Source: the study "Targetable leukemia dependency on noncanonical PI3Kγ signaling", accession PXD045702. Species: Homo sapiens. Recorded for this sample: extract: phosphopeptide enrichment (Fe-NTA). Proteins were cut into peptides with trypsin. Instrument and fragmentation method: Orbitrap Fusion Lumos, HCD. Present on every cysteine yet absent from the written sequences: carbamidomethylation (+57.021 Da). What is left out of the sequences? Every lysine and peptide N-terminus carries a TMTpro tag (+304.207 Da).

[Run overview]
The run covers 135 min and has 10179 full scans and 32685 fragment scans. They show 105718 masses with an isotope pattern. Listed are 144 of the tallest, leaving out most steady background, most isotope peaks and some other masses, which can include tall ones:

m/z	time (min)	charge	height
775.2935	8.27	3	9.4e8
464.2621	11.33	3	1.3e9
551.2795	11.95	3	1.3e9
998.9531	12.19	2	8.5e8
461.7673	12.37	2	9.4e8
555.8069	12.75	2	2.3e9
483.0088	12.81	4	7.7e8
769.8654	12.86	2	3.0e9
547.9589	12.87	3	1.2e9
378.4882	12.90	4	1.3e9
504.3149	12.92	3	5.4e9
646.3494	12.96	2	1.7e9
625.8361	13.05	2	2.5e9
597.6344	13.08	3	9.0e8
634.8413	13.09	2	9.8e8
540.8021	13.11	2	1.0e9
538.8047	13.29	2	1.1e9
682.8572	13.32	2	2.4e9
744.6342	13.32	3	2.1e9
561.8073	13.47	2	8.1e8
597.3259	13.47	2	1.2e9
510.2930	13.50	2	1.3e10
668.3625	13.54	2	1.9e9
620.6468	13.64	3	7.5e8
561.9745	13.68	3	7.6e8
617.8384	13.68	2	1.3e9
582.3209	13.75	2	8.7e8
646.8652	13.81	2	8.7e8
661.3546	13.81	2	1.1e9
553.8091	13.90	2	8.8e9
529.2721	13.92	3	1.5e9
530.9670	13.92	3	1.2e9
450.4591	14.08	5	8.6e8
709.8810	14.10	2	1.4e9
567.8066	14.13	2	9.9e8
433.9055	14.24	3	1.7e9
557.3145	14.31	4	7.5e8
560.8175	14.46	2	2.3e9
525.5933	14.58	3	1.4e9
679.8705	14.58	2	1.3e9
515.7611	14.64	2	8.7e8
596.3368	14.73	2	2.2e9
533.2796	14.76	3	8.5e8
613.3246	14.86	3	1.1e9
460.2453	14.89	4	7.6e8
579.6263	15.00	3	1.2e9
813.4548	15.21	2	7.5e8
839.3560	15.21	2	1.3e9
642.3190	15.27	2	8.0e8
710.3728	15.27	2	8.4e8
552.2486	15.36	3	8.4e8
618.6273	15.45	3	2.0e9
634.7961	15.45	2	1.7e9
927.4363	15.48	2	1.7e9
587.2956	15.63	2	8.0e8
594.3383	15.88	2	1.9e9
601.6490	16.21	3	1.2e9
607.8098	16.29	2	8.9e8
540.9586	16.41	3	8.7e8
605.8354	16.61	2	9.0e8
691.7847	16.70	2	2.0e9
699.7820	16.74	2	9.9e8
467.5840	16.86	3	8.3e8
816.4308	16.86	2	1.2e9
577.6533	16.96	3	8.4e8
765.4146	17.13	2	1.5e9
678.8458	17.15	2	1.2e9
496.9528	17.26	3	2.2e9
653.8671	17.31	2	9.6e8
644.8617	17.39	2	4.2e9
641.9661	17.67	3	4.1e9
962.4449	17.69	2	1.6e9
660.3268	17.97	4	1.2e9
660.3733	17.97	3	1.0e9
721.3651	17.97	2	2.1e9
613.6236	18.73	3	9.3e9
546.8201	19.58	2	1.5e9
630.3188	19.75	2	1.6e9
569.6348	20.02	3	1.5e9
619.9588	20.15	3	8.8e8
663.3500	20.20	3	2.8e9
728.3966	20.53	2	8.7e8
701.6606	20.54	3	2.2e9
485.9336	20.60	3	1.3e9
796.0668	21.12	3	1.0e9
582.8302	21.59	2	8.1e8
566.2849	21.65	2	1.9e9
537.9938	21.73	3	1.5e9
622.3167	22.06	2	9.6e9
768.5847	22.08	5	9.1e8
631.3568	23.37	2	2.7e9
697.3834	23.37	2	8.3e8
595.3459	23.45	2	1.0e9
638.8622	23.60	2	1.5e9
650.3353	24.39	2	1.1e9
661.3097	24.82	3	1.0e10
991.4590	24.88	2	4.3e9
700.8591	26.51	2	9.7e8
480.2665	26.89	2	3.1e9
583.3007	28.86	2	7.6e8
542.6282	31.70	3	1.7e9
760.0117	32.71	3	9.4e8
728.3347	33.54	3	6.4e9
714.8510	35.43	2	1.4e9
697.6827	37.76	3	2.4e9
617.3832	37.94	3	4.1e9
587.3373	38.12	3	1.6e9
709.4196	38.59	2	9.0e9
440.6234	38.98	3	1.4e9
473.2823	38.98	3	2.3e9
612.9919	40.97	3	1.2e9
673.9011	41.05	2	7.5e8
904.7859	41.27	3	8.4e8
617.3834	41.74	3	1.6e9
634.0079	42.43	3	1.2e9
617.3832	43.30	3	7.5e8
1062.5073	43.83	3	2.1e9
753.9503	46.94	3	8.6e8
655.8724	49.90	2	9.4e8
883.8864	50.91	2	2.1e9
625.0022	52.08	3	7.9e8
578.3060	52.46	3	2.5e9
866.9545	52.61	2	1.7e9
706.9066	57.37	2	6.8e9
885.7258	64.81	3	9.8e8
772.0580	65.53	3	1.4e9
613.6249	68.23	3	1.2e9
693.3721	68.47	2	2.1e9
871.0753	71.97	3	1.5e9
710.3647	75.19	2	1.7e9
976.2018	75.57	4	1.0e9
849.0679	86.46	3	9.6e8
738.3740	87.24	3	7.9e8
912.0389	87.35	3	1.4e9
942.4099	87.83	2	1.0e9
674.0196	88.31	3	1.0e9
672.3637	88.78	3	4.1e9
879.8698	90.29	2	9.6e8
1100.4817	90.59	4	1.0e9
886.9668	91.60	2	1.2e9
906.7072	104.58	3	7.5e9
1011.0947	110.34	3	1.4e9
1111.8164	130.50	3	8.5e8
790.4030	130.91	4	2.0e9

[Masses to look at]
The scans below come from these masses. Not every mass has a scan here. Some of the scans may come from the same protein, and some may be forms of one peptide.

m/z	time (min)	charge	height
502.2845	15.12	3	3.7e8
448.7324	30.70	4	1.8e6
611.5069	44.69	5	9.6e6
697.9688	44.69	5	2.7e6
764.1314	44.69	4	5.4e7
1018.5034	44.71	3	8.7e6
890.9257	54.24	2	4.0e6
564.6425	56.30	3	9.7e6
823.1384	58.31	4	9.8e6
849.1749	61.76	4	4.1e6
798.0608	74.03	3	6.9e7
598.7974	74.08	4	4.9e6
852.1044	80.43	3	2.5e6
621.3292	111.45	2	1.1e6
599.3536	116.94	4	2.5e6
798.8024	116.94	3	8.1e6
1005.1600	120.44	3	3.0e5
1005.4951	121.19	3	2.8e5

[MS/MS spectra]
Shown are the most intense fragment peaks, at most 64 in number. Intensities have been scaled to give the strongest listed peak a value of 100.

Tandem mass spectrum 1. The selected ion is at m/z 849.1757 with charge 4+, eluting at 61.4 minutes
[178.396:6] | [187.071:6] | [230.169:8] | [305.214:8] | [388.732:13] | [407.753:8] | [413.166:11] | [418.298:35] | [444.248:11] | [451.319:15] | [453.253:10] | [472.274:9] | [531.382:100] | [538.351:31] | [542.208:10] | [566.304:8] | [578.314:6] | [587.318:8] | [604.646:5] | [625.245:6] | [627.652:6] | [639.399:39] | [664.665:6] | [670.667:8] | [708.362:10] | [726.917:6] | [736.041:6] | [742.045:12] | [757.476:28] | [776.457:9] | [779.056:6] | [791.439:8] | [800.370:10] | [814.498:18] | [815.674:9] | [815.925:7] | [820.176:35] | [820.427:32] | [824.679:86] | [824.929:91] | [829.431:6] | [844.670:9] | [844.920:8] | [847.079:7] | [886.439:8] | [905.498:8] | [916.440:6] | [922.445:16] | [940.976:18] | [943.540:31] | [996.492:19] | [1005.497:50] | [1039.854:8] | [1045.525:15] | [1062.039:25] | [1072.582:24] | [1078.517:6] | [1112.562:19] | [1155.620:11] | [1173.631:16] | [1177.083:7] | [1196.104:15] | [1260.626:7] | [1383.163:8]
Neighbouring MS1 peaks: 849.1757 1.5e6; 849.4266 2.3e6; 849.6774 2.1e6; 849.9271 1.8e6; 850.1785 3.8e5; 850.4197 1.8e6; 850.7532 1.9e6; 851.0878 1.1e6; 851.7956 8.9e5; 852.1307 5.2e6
Ranked matches:
1) LLPEGEETLES[+79.9663]DDEKDEHTSK (99%)
Protein: UPF0690 protein C1orf52 (C1orf52, Q8N6N3)
Interpreted peaks: 187.071 (int EG), 305.214 (cleaved tag), 388.732 (y4++), 413.166 (int PEGE), 418.298 (b1+), 444.248 (y5-H2O++), 451.319 (y1+), 453.253 (y5++), 531.382 (b2+), 538.351 (y2+), 542.208 (int PEGEE), 566.304 (y9+++), 604.646 (y10+++), 639.399 (y3+), 726.917 (y7++), 757.476 (b4+), 776.457 (y4+), 791.439 (y8++), 814.498 (b5+), 824.679 (prec-H3PO4++++), 824.929 (prec-H3PO4++++ isotope), 844.670 (prec-H2O++++), 844.920 (prec-NH3++++), 905.498 (y5+), 940.976 (y11-H3PO4++), 943.540 (b6+), 1005.497 (y12-H3PO4++), 1062.039 (y13-H3PO4++), 1072.582 (b7+), 1112.562 (y14-H3PO4++), 1155.620 (b8-H2O+), 1173.631 (b8+), 1177.083 (y15-H3PO4++), 1196.104 (b16-H3PO4++), 1260.626 (b17-H3PO4++), 1383.163 (y19-H3PO4++)

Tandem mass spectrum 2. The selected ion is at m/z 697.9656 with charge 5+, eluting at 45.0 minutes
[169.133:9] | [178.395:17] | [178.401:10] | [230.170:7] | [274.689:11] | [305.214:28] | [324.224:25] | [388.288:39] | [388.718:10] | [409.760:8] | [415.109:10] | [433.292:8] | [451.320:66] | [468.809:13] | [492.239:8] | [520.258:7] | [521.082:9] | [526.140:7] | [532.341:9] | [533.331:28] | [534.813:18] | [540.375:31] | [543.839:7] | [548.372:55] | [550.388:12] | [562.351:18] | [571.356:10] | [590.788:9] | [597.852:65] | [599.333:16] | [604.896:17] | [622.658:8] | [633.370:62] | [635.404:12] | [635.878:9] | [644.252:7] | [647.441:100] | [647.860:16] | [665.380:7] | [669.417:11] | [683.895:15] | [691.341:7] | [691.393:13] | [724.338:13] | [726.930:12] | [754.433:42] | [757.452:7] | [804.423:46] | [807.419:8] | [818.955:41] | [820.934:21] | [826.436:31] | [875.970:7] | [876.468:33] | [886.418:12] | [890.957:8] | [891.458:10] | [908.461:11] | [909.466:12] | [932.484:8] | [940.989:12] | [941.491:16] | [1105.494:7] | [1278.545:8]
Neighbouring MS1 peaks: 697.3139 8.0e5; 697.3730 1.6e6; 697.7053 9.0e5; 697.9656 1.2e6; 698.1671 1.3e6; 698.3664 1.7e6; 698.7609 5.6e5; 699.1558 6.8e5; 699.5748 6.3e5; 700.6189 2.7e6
Ranked matches:
1) KGAAEEAELEDS[+79.9663]DDEEKPVK (99%)
Protein: Tuftelin-interacting protein 11 (TFIP11, Q9UBB9)
Interpreted peaks: 305.214 (cleaved tag), 324.224 (y3++), 433.292 (b3++), 451.320 (y1+), 468.809 (b4++), 533.331 (b5++), 540.375 (y4++), 550.388 (y2+), 562.351 (int EK), 597.852 (b6++), 604.896 (y5++), 633.370 (b7++), 647.441 (y3+), 669.417 (y6++), 691.393 (int EEK), 726.930 (y7++), 754.433 (b9++), 818.955 (b10++), 876.468 (b11++), 940.989 (y11-H3PO4++), 941.491 (y11-H3PO4++ isotope)

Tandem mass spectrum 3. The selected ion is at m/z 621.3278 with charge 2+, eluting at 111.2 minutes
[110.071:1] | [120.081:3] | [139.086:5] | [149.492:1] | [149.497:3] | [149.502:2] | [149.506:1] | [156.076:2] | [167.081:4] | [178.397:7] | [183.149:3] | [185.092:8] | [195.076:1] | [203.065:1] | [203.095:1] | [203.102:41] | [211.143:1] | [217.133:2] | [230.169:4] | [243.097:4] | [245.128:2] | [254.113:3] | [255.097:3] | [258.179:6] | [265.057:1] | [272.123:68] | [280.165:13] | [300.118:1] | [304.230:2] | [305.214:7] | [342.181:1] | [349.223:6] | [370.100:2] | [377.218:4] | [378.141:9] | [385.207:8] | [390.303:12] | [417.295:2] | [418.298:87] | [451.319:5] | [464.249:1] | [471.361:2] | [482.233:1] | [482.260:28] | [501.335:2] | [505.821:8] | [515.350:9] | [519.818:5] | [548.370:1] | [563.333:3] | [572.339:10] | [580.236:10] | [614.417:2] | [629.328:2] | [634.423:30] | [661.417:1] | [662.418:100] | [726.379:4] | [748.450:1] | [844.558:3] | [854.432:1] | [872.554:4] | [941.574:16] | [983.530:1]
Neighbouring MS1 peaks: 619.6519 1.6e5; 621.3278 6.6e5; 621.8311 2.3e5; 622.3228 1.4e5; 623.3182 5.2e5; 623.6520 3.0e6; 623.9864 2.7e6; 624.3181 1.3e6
Ranked matches:
1) LPFPLS[+79.9663]PS (99%)
Protein: Centriolar and ciliogenesis-associated protein HYLS1 (HYLS1, Q96M11)
Interpreted peaks: 120.081 (imm F), 183.149 (int PL-CO), 185.092 (y2-H2O+), 203.102 (y2+), 211.143 (int PL), 217.133 (int PF-CO), 245.128 (int PF), 265.057 (int S[+79.9663]P), 272.123 (y3-H3PO4+), 305.214 (cleaved tag), 342.181 (int PFP), 370.100 (y3+), 378.141 (int PLS[+79.9663]), 385.207 (y4-H3PO4+), 390.303 (a1+), 418.298 (b1+), 482.260 (y5-H3PO4+), 515.350 (b2+), 572.339 (prec-H3PO4++), 580.236 (y5+), 629.328 (y6-H3PO4+), 634.423 (a3+), 662.418 (b3+), 726.379 (y7-H3PO4+), 844.558 (a5+), 872.554 (b5+), 941.574 (b6-H3PO4+)

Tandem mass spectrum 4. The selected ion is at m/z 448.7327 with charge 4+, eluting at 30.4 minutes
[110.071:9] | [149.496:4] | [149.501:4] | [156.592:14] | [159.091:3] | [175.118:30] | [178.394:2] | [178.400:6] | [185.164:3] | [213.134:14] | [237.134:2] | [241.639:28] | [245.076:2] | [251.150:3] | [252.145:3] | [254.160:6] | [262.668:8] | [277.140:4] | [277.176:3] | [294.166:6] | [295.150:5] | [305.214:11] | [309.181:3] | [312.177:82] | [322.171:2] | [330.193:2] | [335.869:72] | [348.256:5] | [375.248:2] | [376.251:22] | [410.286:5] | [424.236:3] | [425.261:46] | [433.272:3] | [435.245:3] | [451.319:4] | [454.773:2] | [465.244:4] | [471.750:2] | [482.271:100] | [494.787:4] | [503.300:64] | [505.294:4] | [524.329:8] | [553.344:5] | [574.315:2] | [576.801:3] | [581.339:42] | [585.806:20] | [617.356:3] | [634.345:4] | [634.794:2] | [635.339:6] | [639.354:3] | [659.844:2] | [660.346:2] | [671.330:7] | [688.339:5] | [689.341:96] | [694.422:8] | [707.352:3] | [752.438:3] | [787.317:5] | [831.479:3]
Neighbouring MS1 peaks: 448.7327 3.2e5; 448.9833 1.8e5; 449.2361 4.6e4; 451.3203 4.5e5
Ranked matches:
1) AES[+79.9663]DPRLDVLHR (99%)
Protein: Centrosome-associated protein 350 (CEP350, Q5VT06)
Interpreted peaks: 110.071 (imm H), 156.592 (y2++), 175.118 (y1+), 213.134 (y3++), 251.150 (int LH), 254.160 (int PR), 262.668 (y4++), 294.166 (y2-H2O+), 295.150 (y2-NH3+), 305.214 (cleaved tag), 312.177 (y2+), 335.869 (y8+++), 348.256 (a1+), 376.251 (b1+), 424.236 (prec-H3PO4++++), 425.261 (y3+), 454.773 (y7++), 465.244 (int DVLH), 471.750 (b6-H3PO4++), 482.271 (int DPRL), 494.787 (y8-NH3++), 503.300 (y8++), 505.294 (b2+), 524.329 (y4+), 574.315 (b3-H3PO4+), 581.339 (int PRLDV), 585.806 (b8-H3PO4++), 634.794 (b8++), 635.339 (b9-H3PO4++), 639.354 (y5+), 659.844 (y11-H3PO4++), 660.346 (y11-H3PO4++ isotope), 689.341 (b4-H3PO4+), 694.422 (int PRLDVL), 752.438 (y6+), 787.317 (b4+)

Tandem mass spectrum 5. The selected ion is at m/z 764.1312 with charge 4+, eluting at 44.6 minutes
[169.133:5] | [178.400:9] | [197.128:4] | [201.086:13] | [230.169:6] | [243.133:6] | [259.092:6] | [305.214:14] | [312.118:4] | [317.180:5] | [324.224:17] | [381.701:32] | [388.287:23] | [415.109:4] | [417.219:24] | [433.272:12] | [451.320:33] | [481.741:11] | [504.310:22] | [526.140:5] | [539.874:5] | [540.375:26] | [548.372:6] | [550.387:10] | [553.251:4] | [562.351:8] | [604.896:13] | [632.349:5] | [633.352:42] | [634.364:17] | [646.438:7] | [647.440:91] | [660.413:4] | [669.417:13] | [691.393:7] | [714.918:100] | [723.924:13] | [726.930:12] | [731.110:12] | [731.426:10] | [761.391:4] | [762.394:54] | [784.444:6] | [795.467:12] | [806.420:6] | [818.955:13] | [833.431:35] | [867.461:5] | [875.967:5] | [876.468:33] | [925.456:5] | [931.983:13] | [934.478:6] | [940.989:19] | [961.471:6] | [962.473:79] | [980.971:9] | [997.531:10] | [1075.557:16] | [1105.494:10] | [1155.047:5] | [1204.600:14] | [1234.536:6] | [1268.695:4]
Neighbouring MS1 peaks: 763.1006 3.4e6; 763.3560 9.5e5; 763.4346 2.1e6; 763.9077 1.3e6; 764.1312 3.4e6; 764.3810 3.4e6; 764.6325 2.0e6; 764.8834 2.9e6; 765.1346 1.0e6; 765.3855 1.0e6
Against scan 2, this peptide measures about 432.30 Da lighter. Recurring here: scan 2's y1+, y2+, y3+, y3++, y4++, y5++, y6++ and y7++.
Ranked matches:
1) GAAEEAELEDS[+79.9663]DDEEKPVK (99%)
Protein: Tuftelin-interacting protein 11 (TFIP11, Q9UBB9)
Interpreted peaks: 169.133 (int PV-CO), 197.128 (int PV), 201.086 (int AE), 243.133 (int EL), 259.092 (int EE), 305.214 (cleaved tag), 324.224 (y3++), 433.272 (b2+), 451.320 (y1+), 504.310 (b3+), 540.375 (y4++), 550.387 (y2+), 562.351 (int EK), 604.896 (y5++), 633.352 (b4+), 647.440 (y3+), 660.413 (y6-H2O++), 669.417 (y6++), 691.393 (int EEK), 726.930 (y7++), 762.394 (b5+), 784.444 (y8++), 806.420 (int DEEK), 818.955 (y9-H3PO4++), 833.431 (b6+), 876.468 (y10-H3PO4++), 925.456 (y10++), 934.478 (a7+), 940.989 (y11-H3PO4++), 962.473 (b7+), 980.971 (y11-H2O++), 997.531 (y12-H3PO4++), 1075.557 (b8+), 1155.047 (b16-H3PO4++), 1204.600 (b9+)

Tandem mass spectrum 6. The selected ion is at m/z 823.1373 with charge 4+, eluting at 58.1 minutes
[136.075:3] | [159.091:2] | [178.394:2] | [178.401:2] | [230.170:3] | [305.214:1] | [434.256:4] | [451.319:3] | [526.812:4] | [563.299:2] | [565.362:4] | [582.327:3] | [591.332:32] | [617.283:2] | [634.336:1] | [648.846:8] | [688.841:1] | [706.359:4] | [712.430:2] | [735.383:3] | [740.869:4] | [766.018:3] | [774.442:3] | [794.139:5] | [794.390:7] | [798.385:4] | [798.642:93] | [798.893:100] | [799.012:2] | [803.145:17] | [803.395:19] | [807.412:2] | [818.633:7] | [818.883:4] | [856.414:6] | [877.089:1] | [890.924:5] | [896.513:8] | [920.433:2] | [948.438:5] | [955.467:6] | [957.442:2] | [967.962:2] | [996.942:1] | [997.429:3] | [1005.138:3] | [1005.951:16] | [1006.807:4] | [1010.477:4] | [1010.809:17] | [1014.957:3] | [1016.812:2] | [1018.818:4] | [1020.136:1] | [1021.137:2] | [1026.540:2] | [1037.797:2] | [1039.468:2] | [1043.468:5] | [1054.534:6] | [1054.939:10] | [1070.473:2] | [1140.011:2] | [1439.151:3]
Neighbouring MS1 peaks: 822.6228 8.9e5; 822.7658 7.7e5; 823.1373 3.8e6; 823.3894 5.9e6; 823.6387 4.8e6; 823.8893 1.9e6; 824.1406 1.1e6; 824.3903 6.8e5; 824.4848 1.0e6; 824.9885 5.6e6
Ranked matches:
1) EEATYGVWAERDS[+79.9663]DDERPSFGGK (99%)
Protein: Tuftelin-interacting protein 11 (TFIP11, Q9UBB9)
Interpreted peaks: 136.075 (imm Y), 159.091 (imm W), 305.214 (cleaved tag), 434.256 (b1+), 451.319 (y1+), 526.812 (y7++), 563.299 (b2+), 565.362 (y3+), 582.327 (y8-H2O++), 591.332 (y8++), 617.283 (y13+++), 634.336 (b3+), 648.846 (y9++), 706.359 (y10++), 712.430 (y4+), 735.383 (b4+), 740.869 (y11-H3PO4++), 798.385 (y12-H3PO4++), 798.642 (prec-H3PO4++++), 798.893 (prec-H3PO4++++ isotope), 818.633 (prec-H2O++++), 818.883 (prec-NH3++++), 856.414 (b12++), 890.924 (b13-H3PO4++), 896.513 (y6+), 948.438 (b14-H3PO4++), 955.467 (b6+), 997.429 (b14++), 1005.951 (b15-H3PO4++), 1026.540 (a7+), 1054.534 (b7+), 1054.939 (b15++), 1070.473 (b16-H3PO4++)

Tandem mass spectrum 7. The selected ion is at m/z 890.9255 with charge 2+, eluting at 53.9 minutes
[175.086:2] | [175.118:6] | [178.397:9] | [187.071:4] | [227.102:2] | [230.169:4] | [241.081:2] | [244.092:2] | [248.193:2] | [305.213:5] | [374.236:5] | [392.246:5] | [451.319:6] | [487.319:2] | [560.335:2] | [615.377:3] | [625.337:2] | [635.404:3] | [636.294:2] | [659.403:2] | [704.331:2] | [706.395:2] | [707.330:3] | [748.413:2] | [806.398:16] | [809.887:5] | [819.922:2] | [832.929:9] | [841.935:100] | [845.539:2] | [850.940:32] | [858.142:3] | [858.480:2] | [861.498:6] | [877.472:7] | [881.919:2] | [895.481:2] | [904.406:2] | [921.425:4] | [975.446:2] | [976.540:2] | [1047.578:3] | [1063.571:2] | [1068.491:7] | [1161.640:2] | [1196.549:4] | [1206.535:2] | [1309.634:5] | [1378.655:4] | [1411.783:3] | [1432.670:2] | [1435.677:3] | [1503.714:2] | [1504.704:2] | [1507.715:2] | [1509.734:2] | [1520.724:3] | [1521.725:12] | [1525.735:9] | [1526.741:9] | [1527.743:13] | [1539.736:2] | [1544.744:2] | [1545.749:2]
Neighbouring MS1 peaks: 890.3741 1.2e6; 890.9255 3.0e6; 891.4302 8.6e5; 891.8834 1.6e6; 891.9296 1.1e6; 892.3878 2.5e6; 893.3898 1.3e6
Ranked matches:
1) S[+79.9663]LQFDVAGTSSER (99%)
Protein: Centrosome-associated protein 350 (CEP350, Q5VT06)
Interpreted peaks: 175.118 (y1+), 305.213 (cleaved tag), 487.319 (b2-H3PO4+), 615.377 (b3-H3PO4+), 636.294 (y6+), 707.330 (y7+), 806.398 (y8+), 841.935 (prec-H3PO4++), 877.472 (b5-H3PO4+), 881.919 (prec-H2O++), 921.425 (y9+), 975.446 (b5+), 976.540 (b6-H3PO4+), 1047.578 (b7-H3PO4+), 1068.491 (y10+), 1196.549 (y11+), 1309.634 (y12+)

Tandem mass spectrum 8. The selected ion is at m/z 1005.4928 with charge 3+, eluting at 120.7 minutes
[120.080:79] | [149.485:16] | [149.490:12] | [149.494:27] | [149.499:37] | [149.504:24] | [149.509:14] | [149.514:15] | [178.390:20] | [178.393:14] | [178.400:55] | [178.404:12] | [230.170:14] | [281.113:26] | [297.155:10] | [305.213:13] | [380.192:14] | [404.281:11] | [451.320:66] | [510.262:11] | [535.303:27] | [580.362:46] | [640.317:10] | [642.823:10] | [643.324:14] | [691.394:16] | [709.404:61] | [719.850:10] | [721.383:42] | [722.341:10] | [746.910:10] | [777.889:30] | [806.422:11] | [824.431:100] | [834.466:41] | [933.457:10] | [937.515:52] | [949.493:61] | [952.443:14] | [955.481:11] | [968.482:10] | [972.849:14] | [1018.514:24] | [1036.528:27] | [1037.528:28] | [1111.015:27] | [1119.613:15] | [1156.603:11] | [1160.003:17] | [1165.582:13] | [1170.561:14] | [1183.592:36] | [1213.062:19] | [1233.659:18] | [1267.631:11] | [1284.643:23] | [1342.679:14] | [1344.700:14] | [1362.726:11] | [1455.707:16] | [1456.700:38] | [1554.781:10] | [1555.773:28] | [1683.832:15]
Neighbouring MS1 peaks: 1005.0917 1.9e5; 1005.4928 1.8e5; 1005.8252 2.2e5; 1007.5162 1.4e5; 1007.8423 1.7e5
Ranked matches:
1) TEWLDSFTGNVQNS[+79.9663]LLDEEK picked at isotope +1 (80%)
2) TEWLDSFTGNVQ[+0.9840]NS[+79.9663]LLDEEK (10%)
Deamidation and a 13C precursor both add about 1 Da.
Protein: Centrosome-associated protein 350 (CEP350, Q5VT06)
Interpreted peaks (best match): 120.080 (imm F), 305.213 (cleaved tag), 451.320 (y1+), 535.303 (b2+), 580.362 (y2+), 691.394 (y3-H2O+), 709.404 (y3+), 721.383 (b3+), 806.422 (y4-H2O+), 824.431 (y4+), 834.466 (b4+), 937.515 (y5+), 949.493 (b5+), 1018.514 (b6-H2O+), 1036.528 (b6+), 1037.528 (b6+ isotope), 1119.613 (y7-H3PO4+), 1165.582 (b7-H2O+), 1183.592 (b7+), 1233.659 (y8-H3PO4+), 1284.643 (b8+), 1455.707 (b10+), 1456.700 (b10+ isotope), 1554.781 (b11+), 1555.773 (b11+ isotope)

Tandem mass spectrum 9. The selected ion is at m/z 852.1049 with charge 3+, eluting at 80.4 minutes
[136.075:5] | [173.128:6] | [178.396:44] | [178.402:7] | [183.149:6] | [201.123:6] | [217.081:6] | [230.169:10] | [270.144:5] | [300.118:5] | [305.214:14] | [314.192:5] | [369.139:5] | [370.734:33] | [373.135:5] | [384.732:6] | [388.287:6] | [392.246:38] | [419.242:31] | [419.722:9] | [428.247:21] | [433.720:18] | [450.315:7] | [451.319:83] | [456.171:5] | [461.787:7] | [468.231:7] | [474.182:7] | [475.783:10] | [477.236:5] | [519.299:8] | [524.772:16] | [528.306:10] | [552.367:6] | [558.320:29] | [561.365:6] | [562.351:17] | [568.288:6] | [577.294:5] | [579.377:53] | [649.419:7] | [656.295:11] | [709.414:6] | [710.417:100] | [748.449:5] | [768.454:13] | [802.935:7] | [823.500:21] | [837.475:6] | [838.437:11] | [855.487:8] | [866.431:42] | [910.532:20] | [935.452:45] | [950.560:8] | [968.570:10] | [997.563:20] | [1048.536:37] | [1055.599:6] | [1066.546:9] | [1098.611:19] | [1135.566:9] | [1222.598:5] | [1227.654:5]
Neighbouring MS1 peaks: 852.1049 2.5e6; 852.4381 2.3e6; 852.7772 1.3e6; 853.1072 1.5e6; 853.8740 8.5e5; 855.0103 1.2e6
Ranked matches:
1) SPS[+79.9663]PISISSSETSSIMQK (98%)
Protein: Centrosome-associated protein 350 (CEP350, Q5VT06)
Interpreted peaks: 173.128 (int IS-CO), 201.123 (int IS), 217.081 (int SE), 305.214 (cleaved tag), 392.246 (b1+), 451.319 (y1+), 558.320 (b3-H3PO4+), 561.365 (y2-H2O+), 562.351 (y2-NH3+), 579.377 (y2+), 656.295 (b3+), 710.417 (y3+), 768.454 (b5-H3PO4+), 823.500 (y4+), 838.437 (a5+), 855.487 (b6-H3PO4+), 866.431 (b5+), 910.532 (y5+), 935.452 (b6-H2O+), 968.570 (b7-H3PO4+), 997.563 (y6+), 1048.536 (b7-H2O+), 1055.599 (b8-H3PO4+), 1066.546 (b7+), 1098.611 (y7+), 1135.566 (b8-H2O+), 1222.598 (b9-H2O+), 1227.654 (y8+)

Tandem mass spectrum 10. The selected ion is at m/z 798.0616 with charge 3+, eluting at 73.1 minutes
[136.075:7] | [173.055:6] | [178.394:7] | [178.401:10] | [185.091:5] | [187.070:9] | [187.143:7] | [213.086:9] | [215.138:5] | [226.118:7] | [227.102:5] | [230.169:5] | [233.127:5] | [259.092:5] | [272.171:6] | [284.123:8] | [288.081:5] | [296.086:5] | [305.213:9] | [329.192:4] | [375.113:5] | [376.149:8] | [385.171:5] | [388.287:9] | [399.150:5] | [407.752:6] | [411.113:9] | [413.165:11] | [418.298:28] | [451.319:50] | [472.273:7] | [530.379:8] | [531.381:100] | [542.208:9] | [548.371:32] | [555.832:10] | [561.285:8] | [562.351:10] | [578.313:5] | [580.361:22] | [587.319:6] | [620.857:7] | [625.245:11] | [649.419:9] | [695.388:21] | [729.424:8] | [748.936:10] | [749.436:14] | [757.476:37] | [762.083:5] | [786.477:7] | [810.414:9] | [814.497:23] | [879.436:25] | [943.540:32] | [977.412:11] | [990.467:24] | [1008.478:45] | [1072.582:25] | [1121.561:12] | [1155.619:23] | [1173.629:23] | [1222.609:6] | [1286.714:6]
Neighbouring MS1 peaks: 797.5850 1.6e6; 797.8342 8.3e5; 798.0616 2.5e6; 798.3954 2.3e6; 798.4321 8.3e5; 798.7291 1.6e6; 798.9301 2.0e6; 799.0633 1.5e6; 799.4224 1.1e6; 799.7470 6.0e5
Against scan 1, the neutral mass is about 1001.51 Da lighter. Shared peaks include that scan's b1+, b2+, b4+, b5+, b6+, b7+, b8+ and y1+.
Ranked matches:
1) LLPEGEETLES[+79.9663]DDEK (99%)
Protein: UPF0690 protein C1orf52 (C1orf52, Q8N6N3)
Interpreted peaks: 187.070 (int EG), 187.143 (int TL-CO), 215.138 (int TL), 227.102 (int PE), 259.092 (int EE), 284.123 (int PEG), 305.213 (cleaved tag), 413.165 (int PEGE), 418.298 (b1+), 451.319 (y1+), 531.381 (b2+), 542.208 (int PEGEE), 561.285 (y7-H3PO4++), 562.351 (y2-H2O+), 580.361 (y2+), 695.388 (y3+), 757.476 (b4+), 810.414 (y4+), 814.497 (b5+), 879.436 (y5-H3PO4+), 943.540 (b6+), 977.412 (y5+), 1008.478 (y6-H3PO4+), 1072.582 (b7+), 1121.561 (y7-H3PO4+), 1155.619 (b8-H2O+), 1173.629 (b8+), 1222.609 (y8-H3PO4+), 1286.714 (b9+)

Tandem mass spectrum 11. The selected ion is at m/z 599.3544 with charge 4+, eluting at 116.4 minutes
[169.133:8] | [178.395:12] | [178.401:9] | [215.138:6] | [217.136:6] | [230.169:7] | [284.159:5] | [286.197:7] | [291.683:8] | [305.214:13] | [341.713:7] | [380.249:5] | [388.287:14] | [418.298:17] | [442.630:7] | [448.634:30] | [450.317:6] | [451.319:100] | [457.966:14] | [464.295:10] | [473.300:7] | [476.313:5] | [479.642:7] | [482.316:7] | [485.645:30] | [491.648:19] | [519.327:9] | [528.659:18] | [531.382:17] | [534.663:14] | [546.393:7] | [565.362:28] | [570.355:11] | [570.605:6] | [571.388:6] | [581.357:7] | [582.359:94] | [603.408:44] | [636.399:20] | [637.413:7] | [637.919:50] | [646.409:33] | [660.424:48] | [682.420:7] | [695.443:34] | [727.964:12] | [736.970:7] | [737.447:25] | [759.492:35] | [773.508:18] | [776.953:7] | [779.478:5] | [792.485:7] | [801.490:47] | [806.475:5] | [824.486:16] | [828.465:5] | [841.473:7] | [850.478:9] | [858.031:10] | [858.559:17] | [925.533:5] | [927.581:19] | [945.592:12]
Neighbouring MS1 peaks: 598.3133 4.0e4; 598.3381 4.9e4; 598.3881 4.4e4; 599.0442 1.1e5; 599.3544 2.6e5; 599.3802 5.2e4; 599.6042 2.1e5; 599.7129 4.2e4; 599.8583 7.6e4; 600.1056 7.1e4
Ranked matches:
1) LLELKS[+79.9663]PTELMK (99%)
Protein: Centrosome-associated protein 350 (CEP350, Q5VT06)
Interpreted peaks: 291.683 (y2++), 305.214 (cleaved tag), 418.298 (b1+), 451.319 (y1+), 531.382 (b2+), 546.393 (int LK), 582.359 (y2+), 603.408 (b5++), 637.919 (b6-H3PO4++), 660.424 (b3+), 695.443 (y3+), 736.970 (b8-H3PO4++), 773.508 (b4+), 776.953 (b8-H2O++), 801.490 (b9-H3PO4++), 806.475 (y4-H2O+), 824.486 (y4+), 841.473 (b9-H2O++), 850.478 (b9++), 858.031 (b10-H3PO4++), 925.533 (y5+)

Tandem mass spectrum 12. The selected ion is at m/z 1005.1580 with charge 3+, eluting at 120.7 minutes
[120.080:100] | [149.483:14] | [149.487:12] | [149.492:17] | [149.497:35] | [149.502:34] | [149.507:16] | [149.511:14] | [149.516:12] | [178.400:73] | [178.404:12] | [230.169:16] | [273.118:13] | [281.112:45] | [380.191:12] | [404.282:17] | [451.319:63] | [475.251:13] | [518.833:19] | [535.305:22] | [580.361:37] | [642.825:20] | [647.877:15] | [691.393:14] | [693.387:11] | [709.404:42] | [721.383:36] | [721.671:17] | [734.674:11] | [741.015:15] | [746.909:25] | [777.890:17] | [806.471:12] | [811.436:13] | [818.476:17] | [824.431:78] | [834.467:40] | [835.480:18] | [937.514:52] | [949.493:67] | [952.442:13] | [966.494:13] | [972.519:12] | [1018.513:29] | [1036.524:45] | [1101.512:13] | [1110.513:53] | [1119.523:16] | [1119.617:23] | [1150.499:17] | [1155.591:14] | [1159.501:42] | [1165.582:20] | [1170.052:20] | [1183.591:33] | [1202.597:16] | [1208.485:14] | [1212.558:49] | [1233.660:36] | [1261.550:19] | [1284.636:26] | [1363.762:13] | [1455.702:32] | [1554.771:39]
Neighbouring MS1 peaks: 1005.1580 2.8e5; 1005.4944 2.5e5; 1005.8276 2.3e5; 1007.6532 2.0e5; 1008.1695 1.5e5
Ranked matches:
1) TEWLDSFTGNVQNS[+79.9663]LLDEEK (99%)
Protein: Centrosome-associated protein 350 (CEP350, Q5VT06)
Interpreted peaks: 120.080 (imm F), 273.118 (int TGN), 451.319 (y1+), 535.305 (b2+), 580.361 (y2+), 691.393 (y3-H2O+), 693.387 (a3+), 709.404 (y3+), 721.383 (b3+), 806.471 (a4+), 824.431 (y4+), 834.467 (b4+), 937.514 (y5+), 949.493 (b5+), 1018.513 (b6-H2O+), 1036.524 (b6+), 1119.617 (y7-H3PO4+), 1155.591 (a7+), 1165.582 (b7-H2O+), 1183.591 (b7+), 1233.660 (y8-H3PO4+), 1284.636 (b8+), 1455.702 (b10+), 1554.771 (b11+)

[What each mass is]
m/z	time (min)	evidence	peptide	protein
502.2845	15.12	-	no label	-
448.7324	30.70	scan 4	AES[+79.9663]DPRLDVLHR	CEP350
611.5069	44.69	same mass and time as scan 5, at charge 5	GAAEEAELEDS[+79.9663]DDEEKPVK	TFIP11
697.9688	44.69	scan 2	KGAAEEAELEDS[+79.9663]DDEEKPVK	TFIP11
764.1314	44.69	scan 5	GAAEEAELEDS[+79.9663]DDEEKPVK	TFIP11
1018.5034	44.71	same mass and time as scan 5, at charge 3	GAAEEAELEDS[+79.9663]DDEEKPVK	TFIP11
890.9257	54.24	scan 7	S[+79.9663]LQFDVAGTSSER	CEP350
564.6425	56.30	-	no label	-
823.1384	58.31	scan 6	EEATYGVWAERDS[+79.9663]DDERPSFGGK	TFIP11
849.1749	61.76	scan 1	LLPEGEETLES[+79.9663]DDEKDEHTSK	C1orf52
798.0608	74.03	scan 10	LLPEGEETLES[+79.9663]DDEK	C1orf52
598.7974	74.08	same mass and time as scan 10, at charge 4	LLPEGEETLES[+79.9663]DDEK	C1orf52
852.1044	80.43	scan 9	SPS[+79.9663]PISISSSETSSIMQK	CEP350
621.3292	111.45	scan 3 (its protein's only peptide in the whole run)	LPFPLS[+79.9663]PS	HYLS1 (rests on one peptide)
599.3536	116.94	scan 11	LLELKS[+79.9663]PTELMK	CEP350
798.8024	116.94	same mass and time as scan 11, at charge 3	LLELKS[+79.9663]PTELMK	CEP350
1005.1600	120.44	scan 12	TEWLDSFTGNVQNS[+79.9663]LLDEEK	CEP350
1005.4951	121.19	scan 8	TEWLDSFTGNVQNS[+79.9663]LLDEEK picked at isotope +1 (uncertain)	CEP350

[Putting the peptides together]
- Scans 1 and 10: 2 peptides of UPF0690 protein C1orf52 (C1orf52, Q8N6N3). These scans cover residues 148-168 of its 182 residues.
- Scans 2, 5 and 6: 3 peptides of Tuftelin-interacting protein 11 (TFIP11, Q9UBB9). These scans cover residues 47-69 and 87-106 of its 837 residues.
- Scans 4, 7, 8, 9, 11 and 12: 5 peptides of Centrosome-associated protein 350 (CEP350, Q5VT06). These scans cover residues 471-482, 1182-1201, 1265-1277, 1828-1845 and 2455-2466 of its 3117 residues.